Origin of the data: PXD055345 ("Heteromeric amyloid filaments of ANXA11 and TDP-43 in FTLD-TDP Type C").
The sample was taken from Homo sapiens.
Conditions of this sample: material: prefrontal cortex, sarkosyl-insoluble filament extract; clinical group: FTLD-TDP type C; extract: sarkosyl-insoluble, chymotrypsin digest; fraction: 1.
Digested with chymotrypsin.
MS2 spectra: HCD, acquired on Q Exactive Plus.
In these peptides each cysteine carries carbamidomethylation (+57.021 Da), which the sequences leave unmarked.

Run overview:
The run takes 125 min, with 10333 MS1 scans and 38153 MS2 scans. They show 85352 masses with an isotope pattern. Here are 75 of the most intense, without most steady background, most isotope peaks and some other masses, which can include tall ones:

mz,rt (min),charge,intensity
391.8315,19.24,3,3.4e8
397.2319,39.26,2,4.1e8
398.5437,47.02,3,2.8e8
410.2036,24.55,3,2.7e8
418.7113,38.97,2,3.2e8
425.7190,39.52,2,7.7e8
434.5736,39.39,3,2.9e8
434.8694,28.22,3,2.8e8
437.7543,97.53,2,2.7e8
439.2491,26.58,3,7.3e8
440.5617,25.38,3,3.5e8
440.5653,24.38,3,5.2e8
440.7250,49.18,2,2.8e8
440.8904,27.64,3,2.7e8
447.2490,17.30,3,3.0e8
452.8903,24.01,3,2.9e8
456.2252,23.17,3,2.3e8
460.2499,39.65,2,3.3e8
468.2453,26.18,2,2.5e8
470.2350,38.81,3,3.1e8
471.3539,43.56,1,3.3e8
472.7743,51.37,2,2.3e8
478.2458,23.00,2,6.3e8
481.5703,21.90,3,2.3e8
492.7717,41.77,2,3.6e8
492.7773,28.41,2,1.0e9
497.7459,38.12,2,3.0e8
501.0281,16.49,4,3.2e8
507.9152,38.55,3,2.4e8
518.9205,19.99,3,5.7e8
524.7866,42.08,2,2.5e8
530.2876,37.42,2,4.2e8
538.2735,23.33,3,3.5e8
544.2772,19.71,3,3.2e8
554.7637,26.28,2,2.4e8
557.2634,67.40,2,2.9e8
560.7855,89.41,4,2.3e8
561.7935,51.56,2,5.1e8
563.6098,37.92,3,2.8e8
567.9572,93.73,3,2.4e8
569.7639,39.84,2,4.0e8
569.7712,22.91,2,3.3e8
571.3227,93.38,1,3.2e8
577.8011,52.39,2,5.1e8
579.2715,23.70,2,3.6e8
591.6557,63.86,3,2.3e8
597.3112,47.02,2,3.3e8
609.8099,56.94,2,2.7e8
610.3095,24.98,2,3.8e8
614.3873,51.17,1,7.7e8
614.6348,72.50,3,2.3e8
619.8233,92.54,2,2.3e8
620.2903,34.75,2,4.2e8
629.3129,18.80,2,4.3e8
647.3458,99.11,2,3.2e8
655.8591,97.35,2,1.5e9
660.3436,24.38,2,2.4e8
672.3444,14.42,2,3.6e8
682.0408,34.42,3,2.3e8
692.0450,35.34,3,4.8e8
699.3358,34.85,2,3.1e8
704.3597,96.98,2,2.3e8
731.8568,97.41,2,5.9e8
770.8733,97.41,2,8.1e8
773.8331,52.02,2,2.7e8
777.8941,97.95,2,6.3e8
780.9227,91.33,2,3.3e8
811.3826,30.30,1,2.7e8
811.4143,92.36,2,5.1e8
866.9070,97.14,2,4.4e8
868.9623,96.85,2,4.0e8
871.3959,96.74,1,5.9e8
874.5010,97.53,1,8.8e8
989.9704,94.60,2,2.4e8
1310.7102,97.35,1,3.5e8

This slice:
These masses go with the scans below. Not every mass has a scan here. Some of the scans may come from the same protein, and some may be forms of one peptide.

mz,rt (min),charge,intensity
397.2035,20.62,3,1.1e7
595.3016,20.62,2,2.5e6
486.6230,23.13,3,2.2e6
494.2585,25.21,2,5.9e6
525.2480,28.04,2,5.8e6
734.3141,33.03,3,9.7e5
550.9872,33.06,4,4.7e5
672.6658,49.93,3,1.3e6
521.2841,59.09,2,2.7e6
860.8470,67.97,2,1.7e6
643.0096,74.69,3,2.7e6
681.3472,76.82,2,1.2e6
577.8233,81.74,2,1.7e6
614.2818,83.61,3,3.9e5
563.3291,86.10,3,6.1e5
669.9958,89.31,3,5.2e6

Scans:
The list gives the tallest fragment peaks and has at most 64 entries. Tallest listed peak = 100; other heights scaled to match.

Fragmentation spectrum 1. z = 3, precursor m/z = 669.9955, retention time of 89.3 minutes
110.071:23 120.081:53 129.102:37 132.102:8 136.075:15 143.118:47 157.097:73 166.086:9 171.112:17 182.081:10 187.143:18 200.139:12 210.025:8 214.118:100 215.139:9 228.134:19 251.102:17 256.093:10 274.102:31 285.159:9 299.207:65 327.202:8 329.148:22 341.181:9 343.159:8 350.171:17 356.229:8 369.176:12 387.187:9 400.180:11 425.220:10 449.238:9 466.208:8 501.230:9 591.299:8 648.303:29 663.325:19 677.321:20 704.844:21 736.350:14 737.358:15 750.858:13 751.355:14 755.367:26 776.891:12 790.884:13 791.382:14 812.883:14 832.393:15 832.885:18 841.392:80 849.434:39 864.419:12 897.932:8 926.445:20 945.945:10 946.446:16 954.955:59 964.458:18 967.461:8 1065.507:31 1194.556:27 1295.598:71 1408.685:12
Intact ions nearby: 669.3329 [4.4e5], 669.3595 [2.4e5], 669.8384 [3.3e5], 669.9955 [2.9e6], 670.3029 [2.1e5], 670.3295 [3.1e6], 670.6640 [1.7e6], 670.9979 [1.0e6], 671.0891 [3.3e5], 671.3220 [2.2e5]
Ions assigned:
* 182.08 = y(1) +Y
* 329.15 = y(2) +F
* 466.21 = y(3) +H
* 736.35 = y(5) +RN
* 849.43 = y(6) +L
* 425.22 = y(6)(2+)
* 964.46 = y(7) +D
* 1065.51 = y(8) +T
* 1194.56 = y(9) +E
* 1295.60 = y(10) +T
* 648.30 = y(10)(2+)
* 1408.69 = y(11) +I
* 704.84 = y(11)(2+)
* 755.37 = y(12)(2+) +T
* 812.88 = y(13)(2+) +D
* 841.39 = y(14)(2+) +G
* 897.93 = y(15)(2+) +L
* 926.45 = y(16)(2+) +G
* 954.96 = y(17)(2+) +G
* 157.10 = b(2) +VG
* 214.12 = b(3) +G
* 327.20 = b(4) +L
* 946.45 = y(7)-18
* 832.39 = y(14)-18(2+)
* 832.89 = y(14)-17(2+)
* 945.95 = y(17)-18(2+)
* 129.10 = a(2)
* 299.21 = a(4)
* 143.12 = int(GL-28)
* 171.11 = int(GL)
* 187.14 = int(TI-28)
* 215.14 = int(TI)
* 228.13 = int(GGL)
* 256.09 = int(GDT-18)
* 274.10 = int(GDT)
* 343.16 = int(GLGD)
* 387.19 = int(LGDT)
* 110.07 = imm H
* 120.08 = imm F
* 136.08 = imm Y
Interpretation: VGGLGDTITETDLRNHFY [confident]
From: Pre-mRNA-splicing factor RBM22 (RBM22, Q9NW64)

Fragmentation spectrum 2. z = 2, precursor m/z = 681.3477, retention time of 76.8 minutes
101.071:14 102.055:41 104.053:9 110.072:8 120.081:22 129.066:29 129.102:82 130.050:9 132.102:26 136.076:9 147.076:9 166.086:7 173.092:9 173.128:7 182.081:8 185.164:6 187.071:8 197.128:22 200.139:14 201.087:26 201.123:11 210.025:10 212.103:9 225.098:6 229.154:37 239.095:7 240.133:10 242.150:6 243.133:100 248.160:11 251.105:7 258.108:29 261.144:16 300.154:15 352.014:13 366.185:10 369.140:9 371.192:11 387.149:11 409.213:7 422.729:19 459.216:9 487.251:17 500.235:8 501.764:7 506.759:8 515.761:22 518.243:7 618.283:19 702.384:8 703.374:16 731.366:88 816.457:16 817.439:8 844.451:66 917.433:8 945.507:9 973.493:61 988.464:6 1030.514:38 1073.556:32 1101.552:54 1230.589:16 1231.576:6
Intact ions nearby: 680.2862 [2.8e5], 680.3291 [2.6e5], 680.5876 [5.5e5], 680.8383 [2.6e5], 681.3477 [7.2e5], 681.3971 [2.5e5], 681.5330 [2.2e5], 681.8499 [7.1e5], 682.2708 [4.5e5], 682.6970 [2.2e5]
Ions assigned:
* 132.10 = y(1) +L
* 261.14 = y(2) +E
* 518.24 = y(5) +EGA
* 618.28 = b(6)
* 731.37 = b(7) +L
* 366.19 = b(7)(2+)
* 844.45 = b(8) +L
* 422.73 = b(8)(2+)
* 973.49 = b(9) +E
* 487.25 = b(9)(2+)
* 1030.51 = b(10) +G
* 515.76 = b(10)(2+)
* 1101.55 = b(11) +A
* 1230.59 = b(12) +E
* 243.13 = y(2)-18
* 371.19 = y(4)-18
* 500.24 = y(5)-18
* 506.76 = b(10)-18(2+)
* 703.37 = a(7)
* 816.46 = a(8)
* 1073.56 = a(11)
* 101.07 = int(GA-28)
* 129.07 = int(GA)
* 173.09 = int(AE-28)
* 187.07 = int(EG)
* 201.09 = int(AE)
* 258.11 = int(EGA)
* 300.15 = int(LEG)
* 387.15 = int(EGAE)
* 102.06 = imm E
Interpretation: TRSDSALLEGAEL [confident]
From: Huntingtin (HTT, P42858)

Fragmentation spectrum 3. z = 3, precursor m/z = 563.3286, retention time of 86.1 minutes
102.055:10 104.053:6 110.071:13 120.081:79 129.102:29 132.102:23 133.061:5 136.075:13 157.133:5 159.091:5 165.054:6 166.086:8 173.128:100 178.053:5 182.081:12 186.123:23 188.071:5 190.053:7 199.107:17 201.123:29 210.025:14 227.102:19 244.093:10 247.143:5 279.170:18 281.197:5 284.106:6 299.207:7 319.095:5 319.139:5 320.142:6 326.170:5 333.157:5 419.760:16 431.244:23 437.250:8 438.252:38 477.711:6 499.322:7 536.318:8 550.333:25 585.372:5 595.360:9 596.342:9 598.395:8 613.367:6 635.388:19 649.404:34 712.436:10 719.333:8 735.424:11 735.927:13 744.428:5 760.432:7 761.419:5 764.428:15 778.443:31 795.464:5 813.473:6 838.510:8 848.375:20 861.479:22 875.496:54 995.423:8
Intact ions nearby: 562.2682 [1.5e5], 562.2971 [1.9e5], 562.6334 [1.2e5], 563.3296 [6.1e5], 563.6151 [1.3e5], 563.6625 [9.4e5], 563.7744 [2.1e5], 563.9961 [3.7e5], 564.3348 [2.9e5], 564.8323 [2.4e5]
Ions assigned:
* 182.08 = y(1) +Y
* 437.25 = y(3) +RV
* 550.33 = y(4) +I
* 649.40 = y(5) +V
* 778.44 = y(6) +E
* 875.50 = y(7) +P
* 438.25 = y(7)(2+)
* 744.43 = y(13)(2+)
* 201.12 = b(2) +SL
* 499.32 = b(5) +GKI
* 598.40 = b(6) +V
* 712.44 = b(7) +N
* 813.47 = b(8) +T
* 760.43 = y(6)-18
* 761.42 = y(6)-17
* 735.42 = y(13)-18(2+)
* 795.46 = b(8)-18
* 173.13 = a(2)
* 186.12 = int(GK)
* 199.11 = int(TP)
* 227.10 = int(PE)
* 299.21 = int(LGK)
* 326.17 = int(PEV)
* 102.06 = imm E
* 136.08 = imm Y
* 735.93 = y(13)-18(2+) isotope
Interpretation: SLGKIVNTPEVIRVY [fairly confident]
From: EH domain-containing protein 3 (EHD3, Q9NZN3)

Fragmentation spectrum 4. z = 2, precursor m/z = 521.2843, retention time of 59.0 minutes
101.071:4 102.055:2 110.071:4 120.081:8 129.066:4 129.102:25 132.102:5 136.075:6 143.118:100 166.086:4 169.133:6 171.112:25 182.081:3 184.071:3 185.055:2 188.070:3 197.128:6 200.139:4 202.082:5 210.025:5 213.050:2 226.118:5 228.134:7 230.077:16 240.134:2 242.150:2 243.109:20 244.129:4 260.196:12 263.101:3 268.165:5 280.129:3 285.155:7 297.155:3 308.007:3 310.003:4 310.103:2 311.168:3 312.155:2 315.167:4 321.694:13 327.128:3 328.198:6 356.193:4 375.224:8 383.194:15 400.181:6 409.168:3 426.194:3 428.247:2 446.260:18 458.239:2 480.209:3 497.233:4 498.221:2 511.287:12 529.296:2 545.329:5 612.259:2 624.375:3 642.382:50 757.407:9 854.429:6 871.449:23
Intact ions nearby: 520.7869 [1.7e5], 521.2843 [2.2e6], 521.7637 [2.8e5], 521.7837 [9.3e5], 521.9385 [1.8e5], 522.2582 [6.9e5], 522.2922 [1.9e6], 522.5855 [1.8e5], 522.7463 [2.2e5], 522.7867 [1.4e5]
Ions assigned:
* 132.10 = y(1) +L
* 260.20 = y(2) +K
* 375.22 = y(3) +D
* 446.26 = y(4) +A
* 545.33 = y(5) +V
* 642.38 = y(6) +P
* 321.69 = y(6)(2+)
* 757.41 = y(7) +D
* 871.45 = y(8) +N
* 171.11 = b(2) +GI
* 285.16 = b(3) +N
* 400.18 = b(4) +D
* 497.23 = b(5) +P
* 428.25 = y(4)-18
* 624.38 = y(6)-18
* 854.43 = y(8)-17
* 480.21 = b(5)-17
* 143.12 = a(2)
* 169.13 = int(PV-28)
* 197.13 = int(PV)
* 200.14 = int(IN-28)
* 202.08 = int(ND-28)
* 228.13 = int(IN)
* 230.08 = int(ND)
* 244.13 = int(DK)
* 268.17 = int(PVA)
* 312.16 = int(DPV)
* 315.17 = int(ADK)
* 327.13 = int(NDP)
* 383.19 = int(DPVA)
* 511.29 = int(PVADK)
Interpretation: GINDPVADKL [confident]
From: Pre-mRNA-splicing factor RBM22 (RBM22, Q9NW64)

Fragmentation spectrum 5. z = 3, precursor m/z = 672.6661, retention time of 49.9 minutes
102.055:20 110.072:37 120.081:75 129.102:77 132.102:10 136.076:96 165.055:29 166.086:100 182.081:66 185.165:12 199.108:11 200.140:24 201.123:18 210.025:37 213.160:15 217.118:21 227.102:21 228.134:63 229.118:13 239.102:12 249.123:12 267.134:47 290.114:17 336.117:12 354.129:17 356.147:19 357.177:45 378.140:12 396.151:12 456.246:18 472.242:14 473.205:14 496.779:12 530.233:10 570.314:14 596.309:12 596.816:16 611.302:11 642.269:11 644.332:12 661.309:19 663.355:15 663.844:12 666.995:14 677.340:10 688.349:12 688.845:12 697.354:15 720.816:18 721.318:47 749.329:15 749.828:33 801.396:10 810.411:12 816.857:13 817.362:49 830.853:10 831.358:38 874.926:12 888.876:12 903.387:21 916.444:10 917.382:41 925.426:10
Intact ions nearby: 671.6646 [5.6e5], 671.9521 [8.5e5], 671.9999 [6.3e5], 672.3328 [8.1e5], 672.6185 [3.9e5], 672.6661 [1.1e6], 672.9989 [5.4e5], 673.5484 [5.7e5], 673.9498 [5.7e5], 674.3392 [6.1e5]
Ions assigned:
* 166.09 = y(1) +F
* 267.13 = y(2) +T
* 396.15 = b(3) +EEH
* 697.35 = b(12)(2+)
* 810.41 = b(14)(2+) +PE
* 874.93 = b(15)(2+) +E
* 249.12 = y(2)-18
* 378.14 = b(3)-18
* 688.35 = b(12)-18(2+)
* 688.85 = b(12)-17(2+)
* 801.40 = b(14)-18(2+)
* 916.44 = b(16)-18(2+)
* 102.06 = a(1)
* 356.15 = int(PEE)
* 110.07 = imm H
* 120.08 = imm F
Interpretation: EEHSEGKQIKNLPEETF picked at isotope +1 [fairly confident]
From: Huntingtin (HTT, P42858)

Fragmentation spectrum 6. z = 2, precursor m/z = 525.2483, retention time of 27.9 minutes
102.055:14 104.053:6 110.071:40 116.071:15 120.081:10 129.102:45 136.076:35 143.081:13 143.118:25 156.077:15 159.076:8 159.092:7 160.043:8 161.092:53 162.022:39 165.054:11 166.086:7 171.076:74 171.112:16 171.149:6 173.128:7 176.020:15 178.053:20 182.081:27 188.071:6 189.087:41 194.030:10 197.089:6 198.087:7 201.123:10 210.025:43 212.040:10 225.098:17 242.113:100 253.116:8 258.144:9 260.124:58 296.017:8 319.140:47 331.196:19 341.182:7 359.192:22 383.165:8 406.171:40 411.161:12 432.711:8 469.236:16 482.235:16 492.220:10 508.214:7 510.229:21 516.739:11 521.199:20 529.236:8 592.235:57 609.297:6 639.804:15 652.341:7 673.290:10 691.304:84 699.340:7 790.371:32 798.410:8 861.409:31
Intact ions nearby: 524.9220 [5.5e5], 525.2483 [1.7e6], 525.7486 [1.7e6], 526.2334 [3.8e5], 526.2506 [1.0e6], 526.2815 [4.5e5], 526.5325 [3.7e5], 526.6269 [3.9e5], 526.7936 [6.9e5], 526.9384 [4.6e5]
Ions assigned:
* 182.08 = y(1) +Y
* 319.14 = y(2) +H
* 406.17 = y(3) +S
* 521.20 = y(4) +D
* 592.24 = y(5) +A
* 691.30 = y(6) +V
* 790.37 = y(7) +V
* 861.41 = y(8) +A
* 189.09 = b(2) +TS
* 260.12 = b(3) +A
* 359.19 = b(4) +V
* 673.29 = y(6)-18
* 171.08 = b(2)-18
* 242.11 = b(3)-18
* 341.18 = b(4)-18
* 161.09 = a(2)
* 331.20 = a(4)
* 516.74 = parent-17(2+)
* 143.12 = int(AV-28)
* 159.08 = int(SA)
* 171.11 = int(AV)
* 225.10 = int(SH)
* 258.14 = int(SAV)
* 411.16 = int(ADSH)
* 110.07 = imm H
* 136.08 = imm Y
Interpretation: TSAVVADSHY [confident]
From: Zinc finger matrin-type protein 4 (ZMAT4, Q9H898)

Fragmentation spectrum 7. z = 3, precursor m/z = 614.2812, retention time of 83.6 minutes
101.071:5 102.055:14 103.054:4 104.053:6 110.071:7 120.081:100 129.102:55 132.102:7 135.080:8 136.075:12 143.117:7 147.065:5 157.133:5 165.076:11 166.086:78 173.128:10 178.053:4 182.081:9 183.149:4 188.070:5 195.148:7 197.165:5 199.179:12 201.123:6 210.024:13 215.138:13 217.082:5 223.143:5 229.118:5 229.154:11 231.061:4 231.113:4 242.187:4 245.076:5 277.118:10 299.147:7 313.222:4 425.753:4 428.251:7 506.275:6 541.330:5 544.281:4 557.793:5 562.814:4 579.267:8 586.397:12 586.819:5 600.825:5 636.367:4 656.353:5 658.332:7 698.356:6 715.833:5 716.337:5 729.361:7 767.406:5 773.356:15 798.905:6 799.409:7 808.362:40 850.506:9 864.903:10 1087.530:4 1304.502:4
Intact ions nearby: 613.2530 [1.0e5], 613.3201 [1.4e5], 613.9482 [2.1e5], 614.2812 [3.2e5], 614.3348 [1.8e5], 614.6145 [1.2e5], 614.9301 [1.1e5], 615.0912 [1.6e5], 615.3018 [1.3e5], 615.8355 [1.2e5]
Ions assigned:
* 166.09 = y(1) +F
* 242.19 = b(2) +KL
* 313.22 = b(3) +A
* 428.25 = b(4) +D
* 541.33 = b(5) +I
* 656.35 = b(6) +D
* 1087.53 = b(10)
* 544.28 = b(10)(2+)
* 600.83 = b(11)(2+) +L
* 658.33 = b(12)(2+) +D
* 715.83 = b(13)(2+) +D
* 773.36 = b(14)(2+) +D
* 277.12 = y(2)-18
* 102.06 = imm E
* 104.05 = imm M
* 120.08 = imm F
* 716.34 = b(13)(2+) isotope
Interpretation: KLADIDKDGMLDDDEF picked at isotope +1 [confident]
From: EH domain-containing protein 3 (EHD3, Q9NZN3)

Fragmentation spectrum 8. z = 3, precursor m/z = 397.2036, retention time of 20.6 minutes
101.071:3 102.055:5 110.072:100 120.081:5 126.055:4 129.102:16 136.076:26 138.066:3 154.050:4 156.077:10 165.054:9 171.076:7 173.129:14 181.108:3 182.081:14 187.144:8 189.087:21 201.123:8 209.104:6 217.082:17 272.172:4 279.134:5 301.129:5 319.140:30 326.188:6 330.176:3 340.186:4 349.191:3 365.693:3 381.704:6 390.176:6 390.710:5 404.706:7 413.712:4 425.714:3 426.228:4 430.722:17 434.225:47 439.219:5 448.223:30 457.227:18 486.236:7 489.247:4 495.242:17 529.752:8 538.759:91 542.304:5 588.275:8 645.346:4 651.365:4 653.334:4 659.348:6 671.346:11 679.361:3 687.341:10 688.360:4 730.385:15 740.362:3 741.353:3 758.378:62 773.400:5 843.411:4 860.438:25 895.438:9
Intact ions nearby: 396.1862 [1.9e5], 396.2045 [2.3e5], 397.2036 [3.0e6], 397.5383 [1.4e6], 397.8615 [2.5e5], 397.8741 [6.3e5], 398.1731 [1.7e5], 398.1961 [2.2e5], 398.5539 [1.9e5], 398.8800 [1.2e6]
Ions assigned:
* 182.08 = y(1) +Y
* 319.14 = y(2) +H
* 390.18 = y(3) +A
* 489.25 = y(4) +V
* 645.35 = y(5) +R
* 773.40 = y(6) +Q
* 860.44 = y(7) +S
* 430.72 = y(7)(2+)
* 495.24 = y(8)(2+) +E
* 538.76 = y(9)(2+) +S
* 201.12 = b(2) +IS
* 301.13 = y(2)-18
* 843.41 = y(7)-17
* 486.24 = y(8)-18(2+)
* 529.75 = y(9)-18(2+)
* 173.13 = a(2)
* 181.11 = int(AH-28)
* 189.09 = int(SE-28)
* 209.10 = int(AH)
* 217.08 = int(SE)
* 101.07 = imm Q
* 102.06 = imm E
* 110.07 = imm H
* 136.08 = imm Y
Interpretation: ISESQRVAHY [confident]
From: Zinc finger matrin-type protein 4 (ZMAT4, Q9H898)

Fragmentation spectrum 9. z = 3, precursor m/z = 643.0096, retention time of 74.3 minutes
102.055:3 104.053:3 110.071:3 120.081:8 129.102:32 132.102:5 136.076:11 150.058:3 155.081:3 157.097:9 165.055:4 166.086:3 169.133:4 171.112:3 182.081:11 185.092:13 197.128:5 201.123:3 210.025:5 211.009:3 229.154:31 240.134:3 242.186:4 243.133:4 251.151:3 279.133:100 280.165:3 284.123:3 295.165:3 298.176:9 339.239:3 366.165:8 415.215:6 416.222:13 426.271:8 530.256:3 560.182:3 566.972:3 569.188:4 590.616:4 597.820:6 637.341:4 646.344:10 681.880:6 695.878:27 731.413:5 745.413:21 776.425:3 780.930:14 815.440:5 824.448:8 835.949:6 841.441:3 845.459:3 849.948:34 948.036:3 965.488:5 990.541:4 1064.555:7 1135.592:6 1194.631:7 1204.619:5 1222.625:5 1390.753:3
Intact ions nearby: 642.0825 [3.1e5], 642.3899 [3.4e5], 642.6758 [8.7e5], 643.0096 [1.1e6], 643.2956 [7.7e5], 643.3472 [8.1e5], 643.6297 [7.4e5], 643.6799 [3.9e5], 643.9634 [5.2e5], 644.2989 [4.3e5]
Ions assigned:
* 182.08 = y(1) +Y
* 279.13 = y(2) +P
* 366.17 = y(3) +S
* 185.09 = b(2) +SP
* 298.18 = b(3) +L
* 426.27 = b(4) +K
* 1194.63 = b(11)
* 597.82 = b(11)(2+)
* 646.34 = b(12)(2+) +P
* 1390.75 = b(13) +V
* 695.88 = b(13)(2+)
* 745.41 = b(14)(2+) +V
* 780.93 = b(15)(2+) +A
* 824.45 = b(16)(2+) +S
* 280.17 = b(3)-18
* 637.34 = b(12)-18(2+)
* 815.44 = b(16)-18(2+)
* 157.10 = a(2)
* 169.13 = int(PV-28)
* 171.11 = int(VA)
* 197.13 = int(PV)
* 242.19 = int(LK)
* 339.24 = int(PLK)
* 104.05 = imm M
* 136.08 = imm Y
Interpretation: SPLKPPRMDTAPVVASPY picked at isotope +1 [confident]
From: Zinc finger matrin-type protein 4 (ZMAT4, Q9H898)

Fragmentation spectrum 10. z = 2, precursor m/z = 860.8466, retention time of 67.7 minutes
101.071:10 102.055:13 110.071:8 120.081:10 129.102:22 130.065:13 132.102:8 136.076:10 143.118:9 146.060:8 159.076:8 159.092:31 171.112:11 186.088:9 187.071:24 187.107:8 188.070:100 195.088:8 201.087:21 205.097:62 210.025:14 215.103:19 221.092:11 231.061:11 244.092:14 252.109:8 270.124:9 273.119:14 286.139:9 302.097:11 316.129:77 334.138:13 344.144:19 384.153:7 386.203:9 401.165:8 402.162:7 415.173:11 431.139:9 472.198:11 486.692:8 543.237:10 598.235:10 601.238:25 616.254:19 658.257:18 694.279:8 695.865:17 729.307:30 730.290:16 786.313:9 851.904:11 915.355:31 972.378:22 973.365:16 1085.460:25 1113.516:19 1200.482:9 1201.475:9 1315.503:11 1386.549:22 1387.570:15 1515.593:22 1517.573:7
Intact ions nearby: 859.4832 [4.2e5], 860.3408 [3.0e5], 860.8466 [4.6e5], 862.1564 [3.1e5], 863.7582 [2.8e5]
Ions assigned:
* 205.10 = y(1) +W
* 334.14 = y(2) +E
* 195.09 = b(2) +GH
* 252.11 = b(3) +G
* 415.17 = b(4) +Y
* 472.20 = b(5) +G
* 601.24 = b(6) +E
* 658.26 = b(7) +G
* 786.31 = b(9) +AG
* 915.36 = b(10) +E
* 972.38 = b(11) +G
* 486.69 = b(11)(2+)
* 1085.46 = b(12) +I
* 543.24 = b(12)(2+)
* 1200.48 = b(13) +D
* 1315.50 = b(14) +D
* 1386.55 = b(15) +A
* 1515.59 = b(16) +E
* 316.13 = y(2)-18
* 143.12 = int(GI-28)
* 159.08 = int(GE-28)
* 171.11 = int(GI)
* 186.09 = int(GAG)
* 187.07 = int(GE)
* 201.09 = int(AE)
* 221.09 = int(GY)
* 231.06 = int(DD)
* 244.09 = int(GEG)
* 286.14 = int(GID)
* 302.10 = int(DDA)
* 344.14 = int(IDD)
* 401.17 = int(GIDD)
* 431.14 = int(DDAE)
* 102.06 = imm E
* 110.07 = imm H
* 136.08 = imm Y
* 159.09 = imm W
* 1201.48 = b(13) isotope
Interpretation: GHGYGEGAGEGIDDAEW picked at isotope +1 [confident]
From: EH domain-containing protein 3 (EHD3, Q9NZN3)

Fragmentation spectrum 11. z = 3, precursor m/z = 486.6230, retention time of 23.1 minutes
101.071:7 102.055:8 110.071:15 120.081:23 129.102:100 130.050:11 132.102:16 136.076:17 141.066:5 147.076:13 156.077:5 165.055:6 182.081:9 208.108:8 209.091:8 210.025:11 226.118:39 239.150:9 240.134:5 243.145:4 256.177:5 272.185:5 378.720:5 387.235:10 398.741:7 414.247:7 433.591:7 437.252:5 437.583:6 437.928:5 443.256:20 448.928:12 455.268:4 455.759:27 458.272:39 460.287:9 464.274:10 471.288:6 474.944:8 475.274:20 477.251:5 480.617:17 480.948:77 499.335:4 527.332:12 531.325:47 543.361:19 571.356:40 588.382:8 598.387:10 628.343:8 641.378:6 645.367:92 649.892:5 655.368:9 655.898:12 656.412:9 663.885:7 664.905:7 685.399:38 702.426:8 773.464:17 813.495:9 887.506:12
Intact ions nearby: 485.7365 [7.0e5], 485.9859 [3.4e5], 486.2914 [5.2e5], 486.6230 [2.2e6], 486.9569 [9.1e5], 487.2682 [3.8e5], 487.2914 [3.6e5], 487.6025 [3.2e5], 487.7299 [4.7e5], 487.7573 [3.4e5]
Ions assigned:
* 132.10 = y(1) +L
* 460.29 = y(4) +RAT
* 531.33 = y(5) +A
* 645.37 = y(6) +N
* 773.46 = y(7) +K
* 387.24 = y(7)(2+)
* 887.51 = y(8) +N
* 256.18 = b(2) +VR
* 458.27 = b(4) +TT
* 571.36 = b(5) +I
* 685.40 = b(6) +N
* 813.50 = b(7) +K
* 464.27 = b(8)(2+) +N
* 663.89 = b(12)(2+)
* 628.34 = y(6)-17
* 378.72 = y(7)-17(2+)
* 239.15 = b(2)-17
* 120.08 = b(2)-17(2+)
* 398.74 = b(7)-17(2+)
* 455.27 = b(8)-18(2+)
* 455.76 = b(8)-17(2+)
* 655.37 = b(12)-17(2+)
* 543.36 = a(5)
* 480.62 = parent-18(3+)
* 480.95 = parent-17(3+)
* 243.15 = int(NK)
Interpretation: VRTTINKNARATL [confident]
From: Large ribosomal subunit protein eL28 (RPL28, P46779)

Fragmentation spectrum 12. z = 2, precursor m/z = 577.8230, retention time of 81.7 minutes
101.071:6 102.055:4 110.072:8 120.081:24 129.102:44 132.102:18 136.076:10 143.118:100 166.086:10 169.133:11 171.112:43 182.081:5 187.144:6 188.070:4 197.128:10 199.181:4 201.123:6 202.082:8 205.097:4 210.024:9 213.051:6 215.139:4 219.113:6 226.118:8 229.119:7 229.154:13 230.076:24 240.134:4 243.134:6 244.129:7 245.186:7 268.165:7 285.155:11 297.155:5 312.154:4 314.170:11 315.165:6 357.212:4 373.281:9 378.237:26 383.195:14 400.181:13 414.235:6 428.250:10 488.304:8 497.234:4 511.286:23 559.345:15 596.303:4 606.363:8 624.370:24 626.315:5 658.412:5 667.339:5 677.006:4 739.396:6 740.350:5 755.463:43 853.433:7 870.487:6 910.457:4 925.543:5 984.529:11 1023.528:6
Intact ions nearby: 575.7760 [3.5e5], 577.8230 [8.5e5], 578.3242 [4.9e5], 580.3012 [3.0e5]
Compared with scan 4, this peptide measures about 113.08 Da heavier. Shared peaks include that scan's b(2), b(3), b(4), b(5) and y(1). Moved by the same mass: that scan's y(2) to 373.28 (y(3) here), y(3) to 488.30 (y(4) here), y(4) to 559.35 (y(5) here), y(5) to 658.41 (y(6) here), y(6) to 755.46 (y(7) here).
Ions assigned:
* 132.10 = y(1) +L
* 245.19 = y(2) +L
* 373.28 = y(3) +K
* 488.30 = y(4) +D
* 559.35 = y(5) +A
* 658.41 = y(6) +V
* 755.46 = y(7) +P
* 378.24 = y(7)(2+)
* 870.49 = y(8) +D
* 984.53 = y(9) +N
* 171.11 = b(2) +GI
* 285.16 = b(3) +N
* 400.18 = b(4) +D
* 497.23 = b(5) +P
* 596.30 = b(6) +V
* 667.34 = b(7) +A
* 910.46 = b(9) +DK
* 1023.53 = b(10) +L
* 143.12 = a(2)
* 169.13 = int(PV-28)
* 197.13 = int(PV)
* 202.08 = int(ND-28)
* 230.08 = int(ND)
* 244.13 = int(DK)
* 268.17 = int(PVA)
* 312.15 = int(DPV)
* 315.17 = int(ADK)
* 357.21 = int(DKL)
* 414.24 = int(VADK)
* 428.25 = int(ADKL)
* 511.29 = int(PVADK)
* 624.37 = int(PVADKL)
Interpretation: GINDPVADKLL [confident]
From: Pre-mRNA-splicing factor RBM22 (RBM22, Q9NW64)

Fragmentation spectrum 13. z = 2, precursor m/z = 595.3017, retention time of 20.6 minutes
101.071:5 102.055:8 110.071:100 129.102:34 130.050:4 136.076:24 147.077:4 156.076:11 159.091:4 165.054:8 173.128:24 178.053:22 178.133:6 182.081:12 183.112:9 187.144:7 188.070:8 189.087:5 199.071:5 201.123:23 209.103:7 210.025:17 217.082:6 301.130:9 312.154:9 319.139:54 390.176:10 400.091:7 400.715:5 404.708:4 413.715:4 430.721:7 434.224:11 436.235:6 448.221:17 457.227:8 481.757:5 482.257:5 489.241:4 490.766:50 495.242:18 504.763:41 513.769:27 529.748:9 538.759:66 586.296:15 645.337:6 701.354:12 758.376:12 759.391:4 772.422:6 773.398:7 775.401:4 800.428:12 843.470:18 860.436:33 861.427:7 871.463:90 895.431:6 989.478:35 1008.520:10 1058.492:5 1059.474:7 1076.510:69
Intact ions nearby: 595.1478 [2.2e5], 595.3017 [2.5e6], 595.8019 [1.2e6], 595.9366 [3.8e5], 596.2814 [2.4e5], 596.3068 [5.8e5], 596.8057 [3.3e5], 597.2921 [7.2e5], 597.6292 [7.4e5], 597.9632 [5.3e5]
The same neutral mass as scan 8, in a different charge state and at about the same time. Recurring here: that scan's y(2), y(3), y(4), y(6), y(7), y(7)(2+), y(8)(2+) and y(9)(2+).
Ions assigned:
* 182.08 = y(1) +Y
* 319.14 = y(2) +H
* 390.18 = y(3) +A
* 489.24 = y(4) +V
* 773.40 = y(6) +QR
* 860.44 = y(7) +S
* 430.72 = y(7)(2+)
* 989.48 = y(8) +E
* 495.24 = y(8)(2+)
* 1076.51 = y(9) +S
* 538.76 = y(9)(2+)
* 201.12 = b(2) +IS
* 701.35 = b(6)
* 800.43 = b(7) +V
* 400.72 = b(7)(2+)
* 871.46 = b(8) +A
* 436.24 = b(8)(2+)
* 1008.52 = b(9) +H
* 504.76 = b(9)(2+)
* 301.13 = y(2)-18
* 1058.49 = y(9)-18
* 1059.47 = y(9)-17
* 529.75 = y(9)-18(2+)
* 183.11 = b(2)-18
* 312.15 = b(3)-18
* 173.13 = a(2)
* 843.47 = a(8)
* 586.30 = parent-18(2+)
* 189.09 = int(SE-28)
* 199.07 = int(SE-18)
* 209.10 = int(AH)
* 217.08 = int(SE)
* 101.07 = imm Q
* 102.06 = imm E
* 110.07 = imm H
* 136.08 = imm Y
Interpretation: ISESQRVAHY [confident]
From: Zinc finger matrin-type protein 4 (ZMAT4, Q9H898)

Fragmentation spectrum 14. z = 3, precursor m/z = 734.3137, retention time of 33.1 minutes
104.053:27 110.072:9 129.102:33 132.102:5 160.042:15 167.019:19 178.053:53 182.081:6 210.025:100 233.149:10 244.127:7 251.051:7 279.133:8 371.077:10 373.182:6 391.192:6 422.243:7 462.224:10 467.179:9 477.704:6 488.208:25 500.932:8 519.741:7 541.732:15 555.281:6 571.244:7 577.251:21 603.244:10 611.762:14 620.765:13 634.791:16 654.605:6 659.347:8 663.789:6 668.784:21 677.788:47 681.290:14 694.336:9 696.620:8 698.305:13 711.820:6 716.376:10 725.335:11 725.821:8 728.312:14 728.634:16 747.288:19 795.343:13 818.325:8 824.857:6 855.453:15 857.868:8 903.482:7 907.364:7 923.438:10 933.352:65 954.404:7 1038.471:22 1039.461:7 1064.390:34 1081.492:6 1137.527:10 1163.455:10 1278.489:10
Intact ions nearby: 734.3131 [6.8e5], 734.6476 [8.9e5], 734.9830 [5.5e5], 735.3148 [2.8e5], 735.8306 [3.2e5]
Ions assigned:
* 132.10 = y(1) +L
* 233.15 = y(2) +T
* 795.34 = y(6)
* 923.44 = y(7) +K
* 462.22 = y(7)(2+)
* 1038.47 = y(8) +D
* 519.74 = y(8)(2+)
* 1137.53 = y(9) +V
* 634.79 = y(10)(2+) +M
* 373.18 = b(3) +RSE
* 488.21 = b(4) +N[+0.9840]
* 747.29 = b(7) +GSD
* 818.33 = b(8) +A
* 933.35 = b(9) +D
* 467.18 = b(9)(2+)
* 1064.39 = b(10) +M
* 1163.46 = b(11) +V
* 1278.49 = b(12) +D
* 824.86 = b(15)(2+) +KNK
* 728.31 = parent-18(3+)
* 728.63 = parent-17(3+)
* 104.05 = imm M
Interpretation: RSEN[+0.9840]GSDADMVDKNKCCTL [confident]
From: Zinc finger matrin-type protein 4 (ZMAT4, Q9H898)

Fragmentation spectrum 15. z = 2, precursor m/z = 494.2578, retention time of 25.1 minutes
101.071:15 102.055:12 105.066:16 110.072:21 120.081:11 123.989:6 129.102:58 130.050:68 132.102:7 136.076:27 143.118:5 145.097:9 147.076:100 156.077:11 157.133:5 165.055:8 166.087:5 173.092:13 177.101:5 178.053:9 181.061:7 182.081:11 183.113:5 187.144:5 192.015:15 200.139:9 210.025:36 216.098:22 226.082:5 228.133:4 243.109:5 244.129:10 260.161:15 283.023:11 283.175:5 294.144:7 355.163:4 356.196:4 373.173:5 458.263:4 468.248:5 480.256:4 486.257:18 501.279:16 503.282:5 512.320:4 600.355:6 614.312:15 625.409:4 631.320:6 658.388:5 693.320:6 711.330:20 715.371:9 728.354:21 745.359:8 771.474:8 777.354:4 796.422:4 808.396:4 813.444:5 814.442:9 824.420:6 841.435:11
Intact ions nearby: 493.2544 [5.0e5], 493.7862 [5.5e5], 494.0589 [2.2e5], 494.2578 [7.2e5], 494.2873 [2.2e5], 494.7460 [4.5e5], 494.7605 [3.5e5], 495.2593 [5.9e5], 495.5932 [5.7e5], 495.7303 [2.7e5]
Ions assigned:
* 147.08 = y(1) +Q
* 260.16 = y(2) +I
* 244.13 = b(2) +KD
* 373.17 = b(3) +E
* 486.26 = b(4) +I
* 614.31 = b(5) +Q
* 728.35 = b(6) +N
* 841.44 = b(7) +I
* 130.05 = y(1)-17
* 355.16 = b(3)-18
* 468.25 = b(4)-18
* 711.33 = b(6)-17
* 824.42 = b(7)-17
* 458.26 = a(4)
* 813.44 = a(7)
* 101.07 = imm Q
* 102.06 = imm E
Interpretation: KDEIQNIQ [confident]
From: Isoform 3 of Myosin-10 (MYH10, P35580-3) (or a close relative)

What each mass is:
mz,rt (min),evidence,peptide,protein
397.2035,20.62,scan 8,ISESQRVAHY,ZMAT4
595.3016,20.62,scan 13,ISESQRVAHY,ZMAT4
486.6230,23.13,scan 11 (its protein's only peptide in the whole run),VRTTINKNARATL,RPL28 (rests on one peptide)
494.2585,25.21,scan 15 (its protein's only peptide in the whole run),KDEIQNIQ,MYH10 (or a close relative) (rests on one peptide)
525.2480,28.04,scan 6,TSAVVADSHY,ZMAT4
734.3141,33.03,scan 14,RSEN[+0.9840]GSDADMVDKNKCCTL,ZMAT4
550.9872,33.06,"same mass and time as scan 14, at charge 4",RSEN[+0.9840]GSDADMVDKNKCCTL,ZMAT4
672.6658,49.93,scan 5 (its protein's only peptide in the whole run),EEHSEGKQIKNLPEETF picked at isotope +1,HTT (rests on one peptide)
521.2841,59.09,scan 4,GINDPVADKL,RBM22
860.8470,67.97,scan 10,GHGYGEGAGEGIDDAEW picked at isotope +1,EHD3
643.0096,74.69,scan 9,SPLKPPRMDTAPVVASPY picked at isotope +1,ZMAT4
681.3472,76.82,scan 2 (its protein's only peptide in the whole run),TRSDSALLEGAEL,HTT (rests on one peptide)
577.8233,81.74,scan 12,GINDPVADKLL,RBM22
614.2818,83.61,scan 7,KLADIDKDGMLDDDEF picked at isotope +1,EHD3
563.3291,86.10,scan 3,SLGKIVNTPEVIRVY,EHD3
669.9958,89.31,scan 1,VGGLGDTITETDLRNHFY,RBM22

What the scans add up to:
- Scans 1, 4 and 12: 3 peptides of Pre-mRNA-splicing factor RBM22 (RBM22, Q9NW64). These scans cover residues 204-214 and 236-253 of its 420 residues.
- Scans 2 and 5: 2 peptides of Huntingtin (HTT, P42858). These scans cover residues 1724-1740 and 2110-2122 of its 3142 residues.
- Scans 3, 7 and 10: 3 peptides of EH domain-containing protein 3 (EHD3, Q9NZN3). These scans cover residues 239-253, 423-439 and 486-501 of its 535 residues.
- Scans 6, 8, 9, 13 and 14: 4 peptides of Zinc finger matrin-type protein 4 (ZMAT4, Q9H898). These scans cover residues 24-33, 61-79, 85-94 and 121-138 of its 229 residues.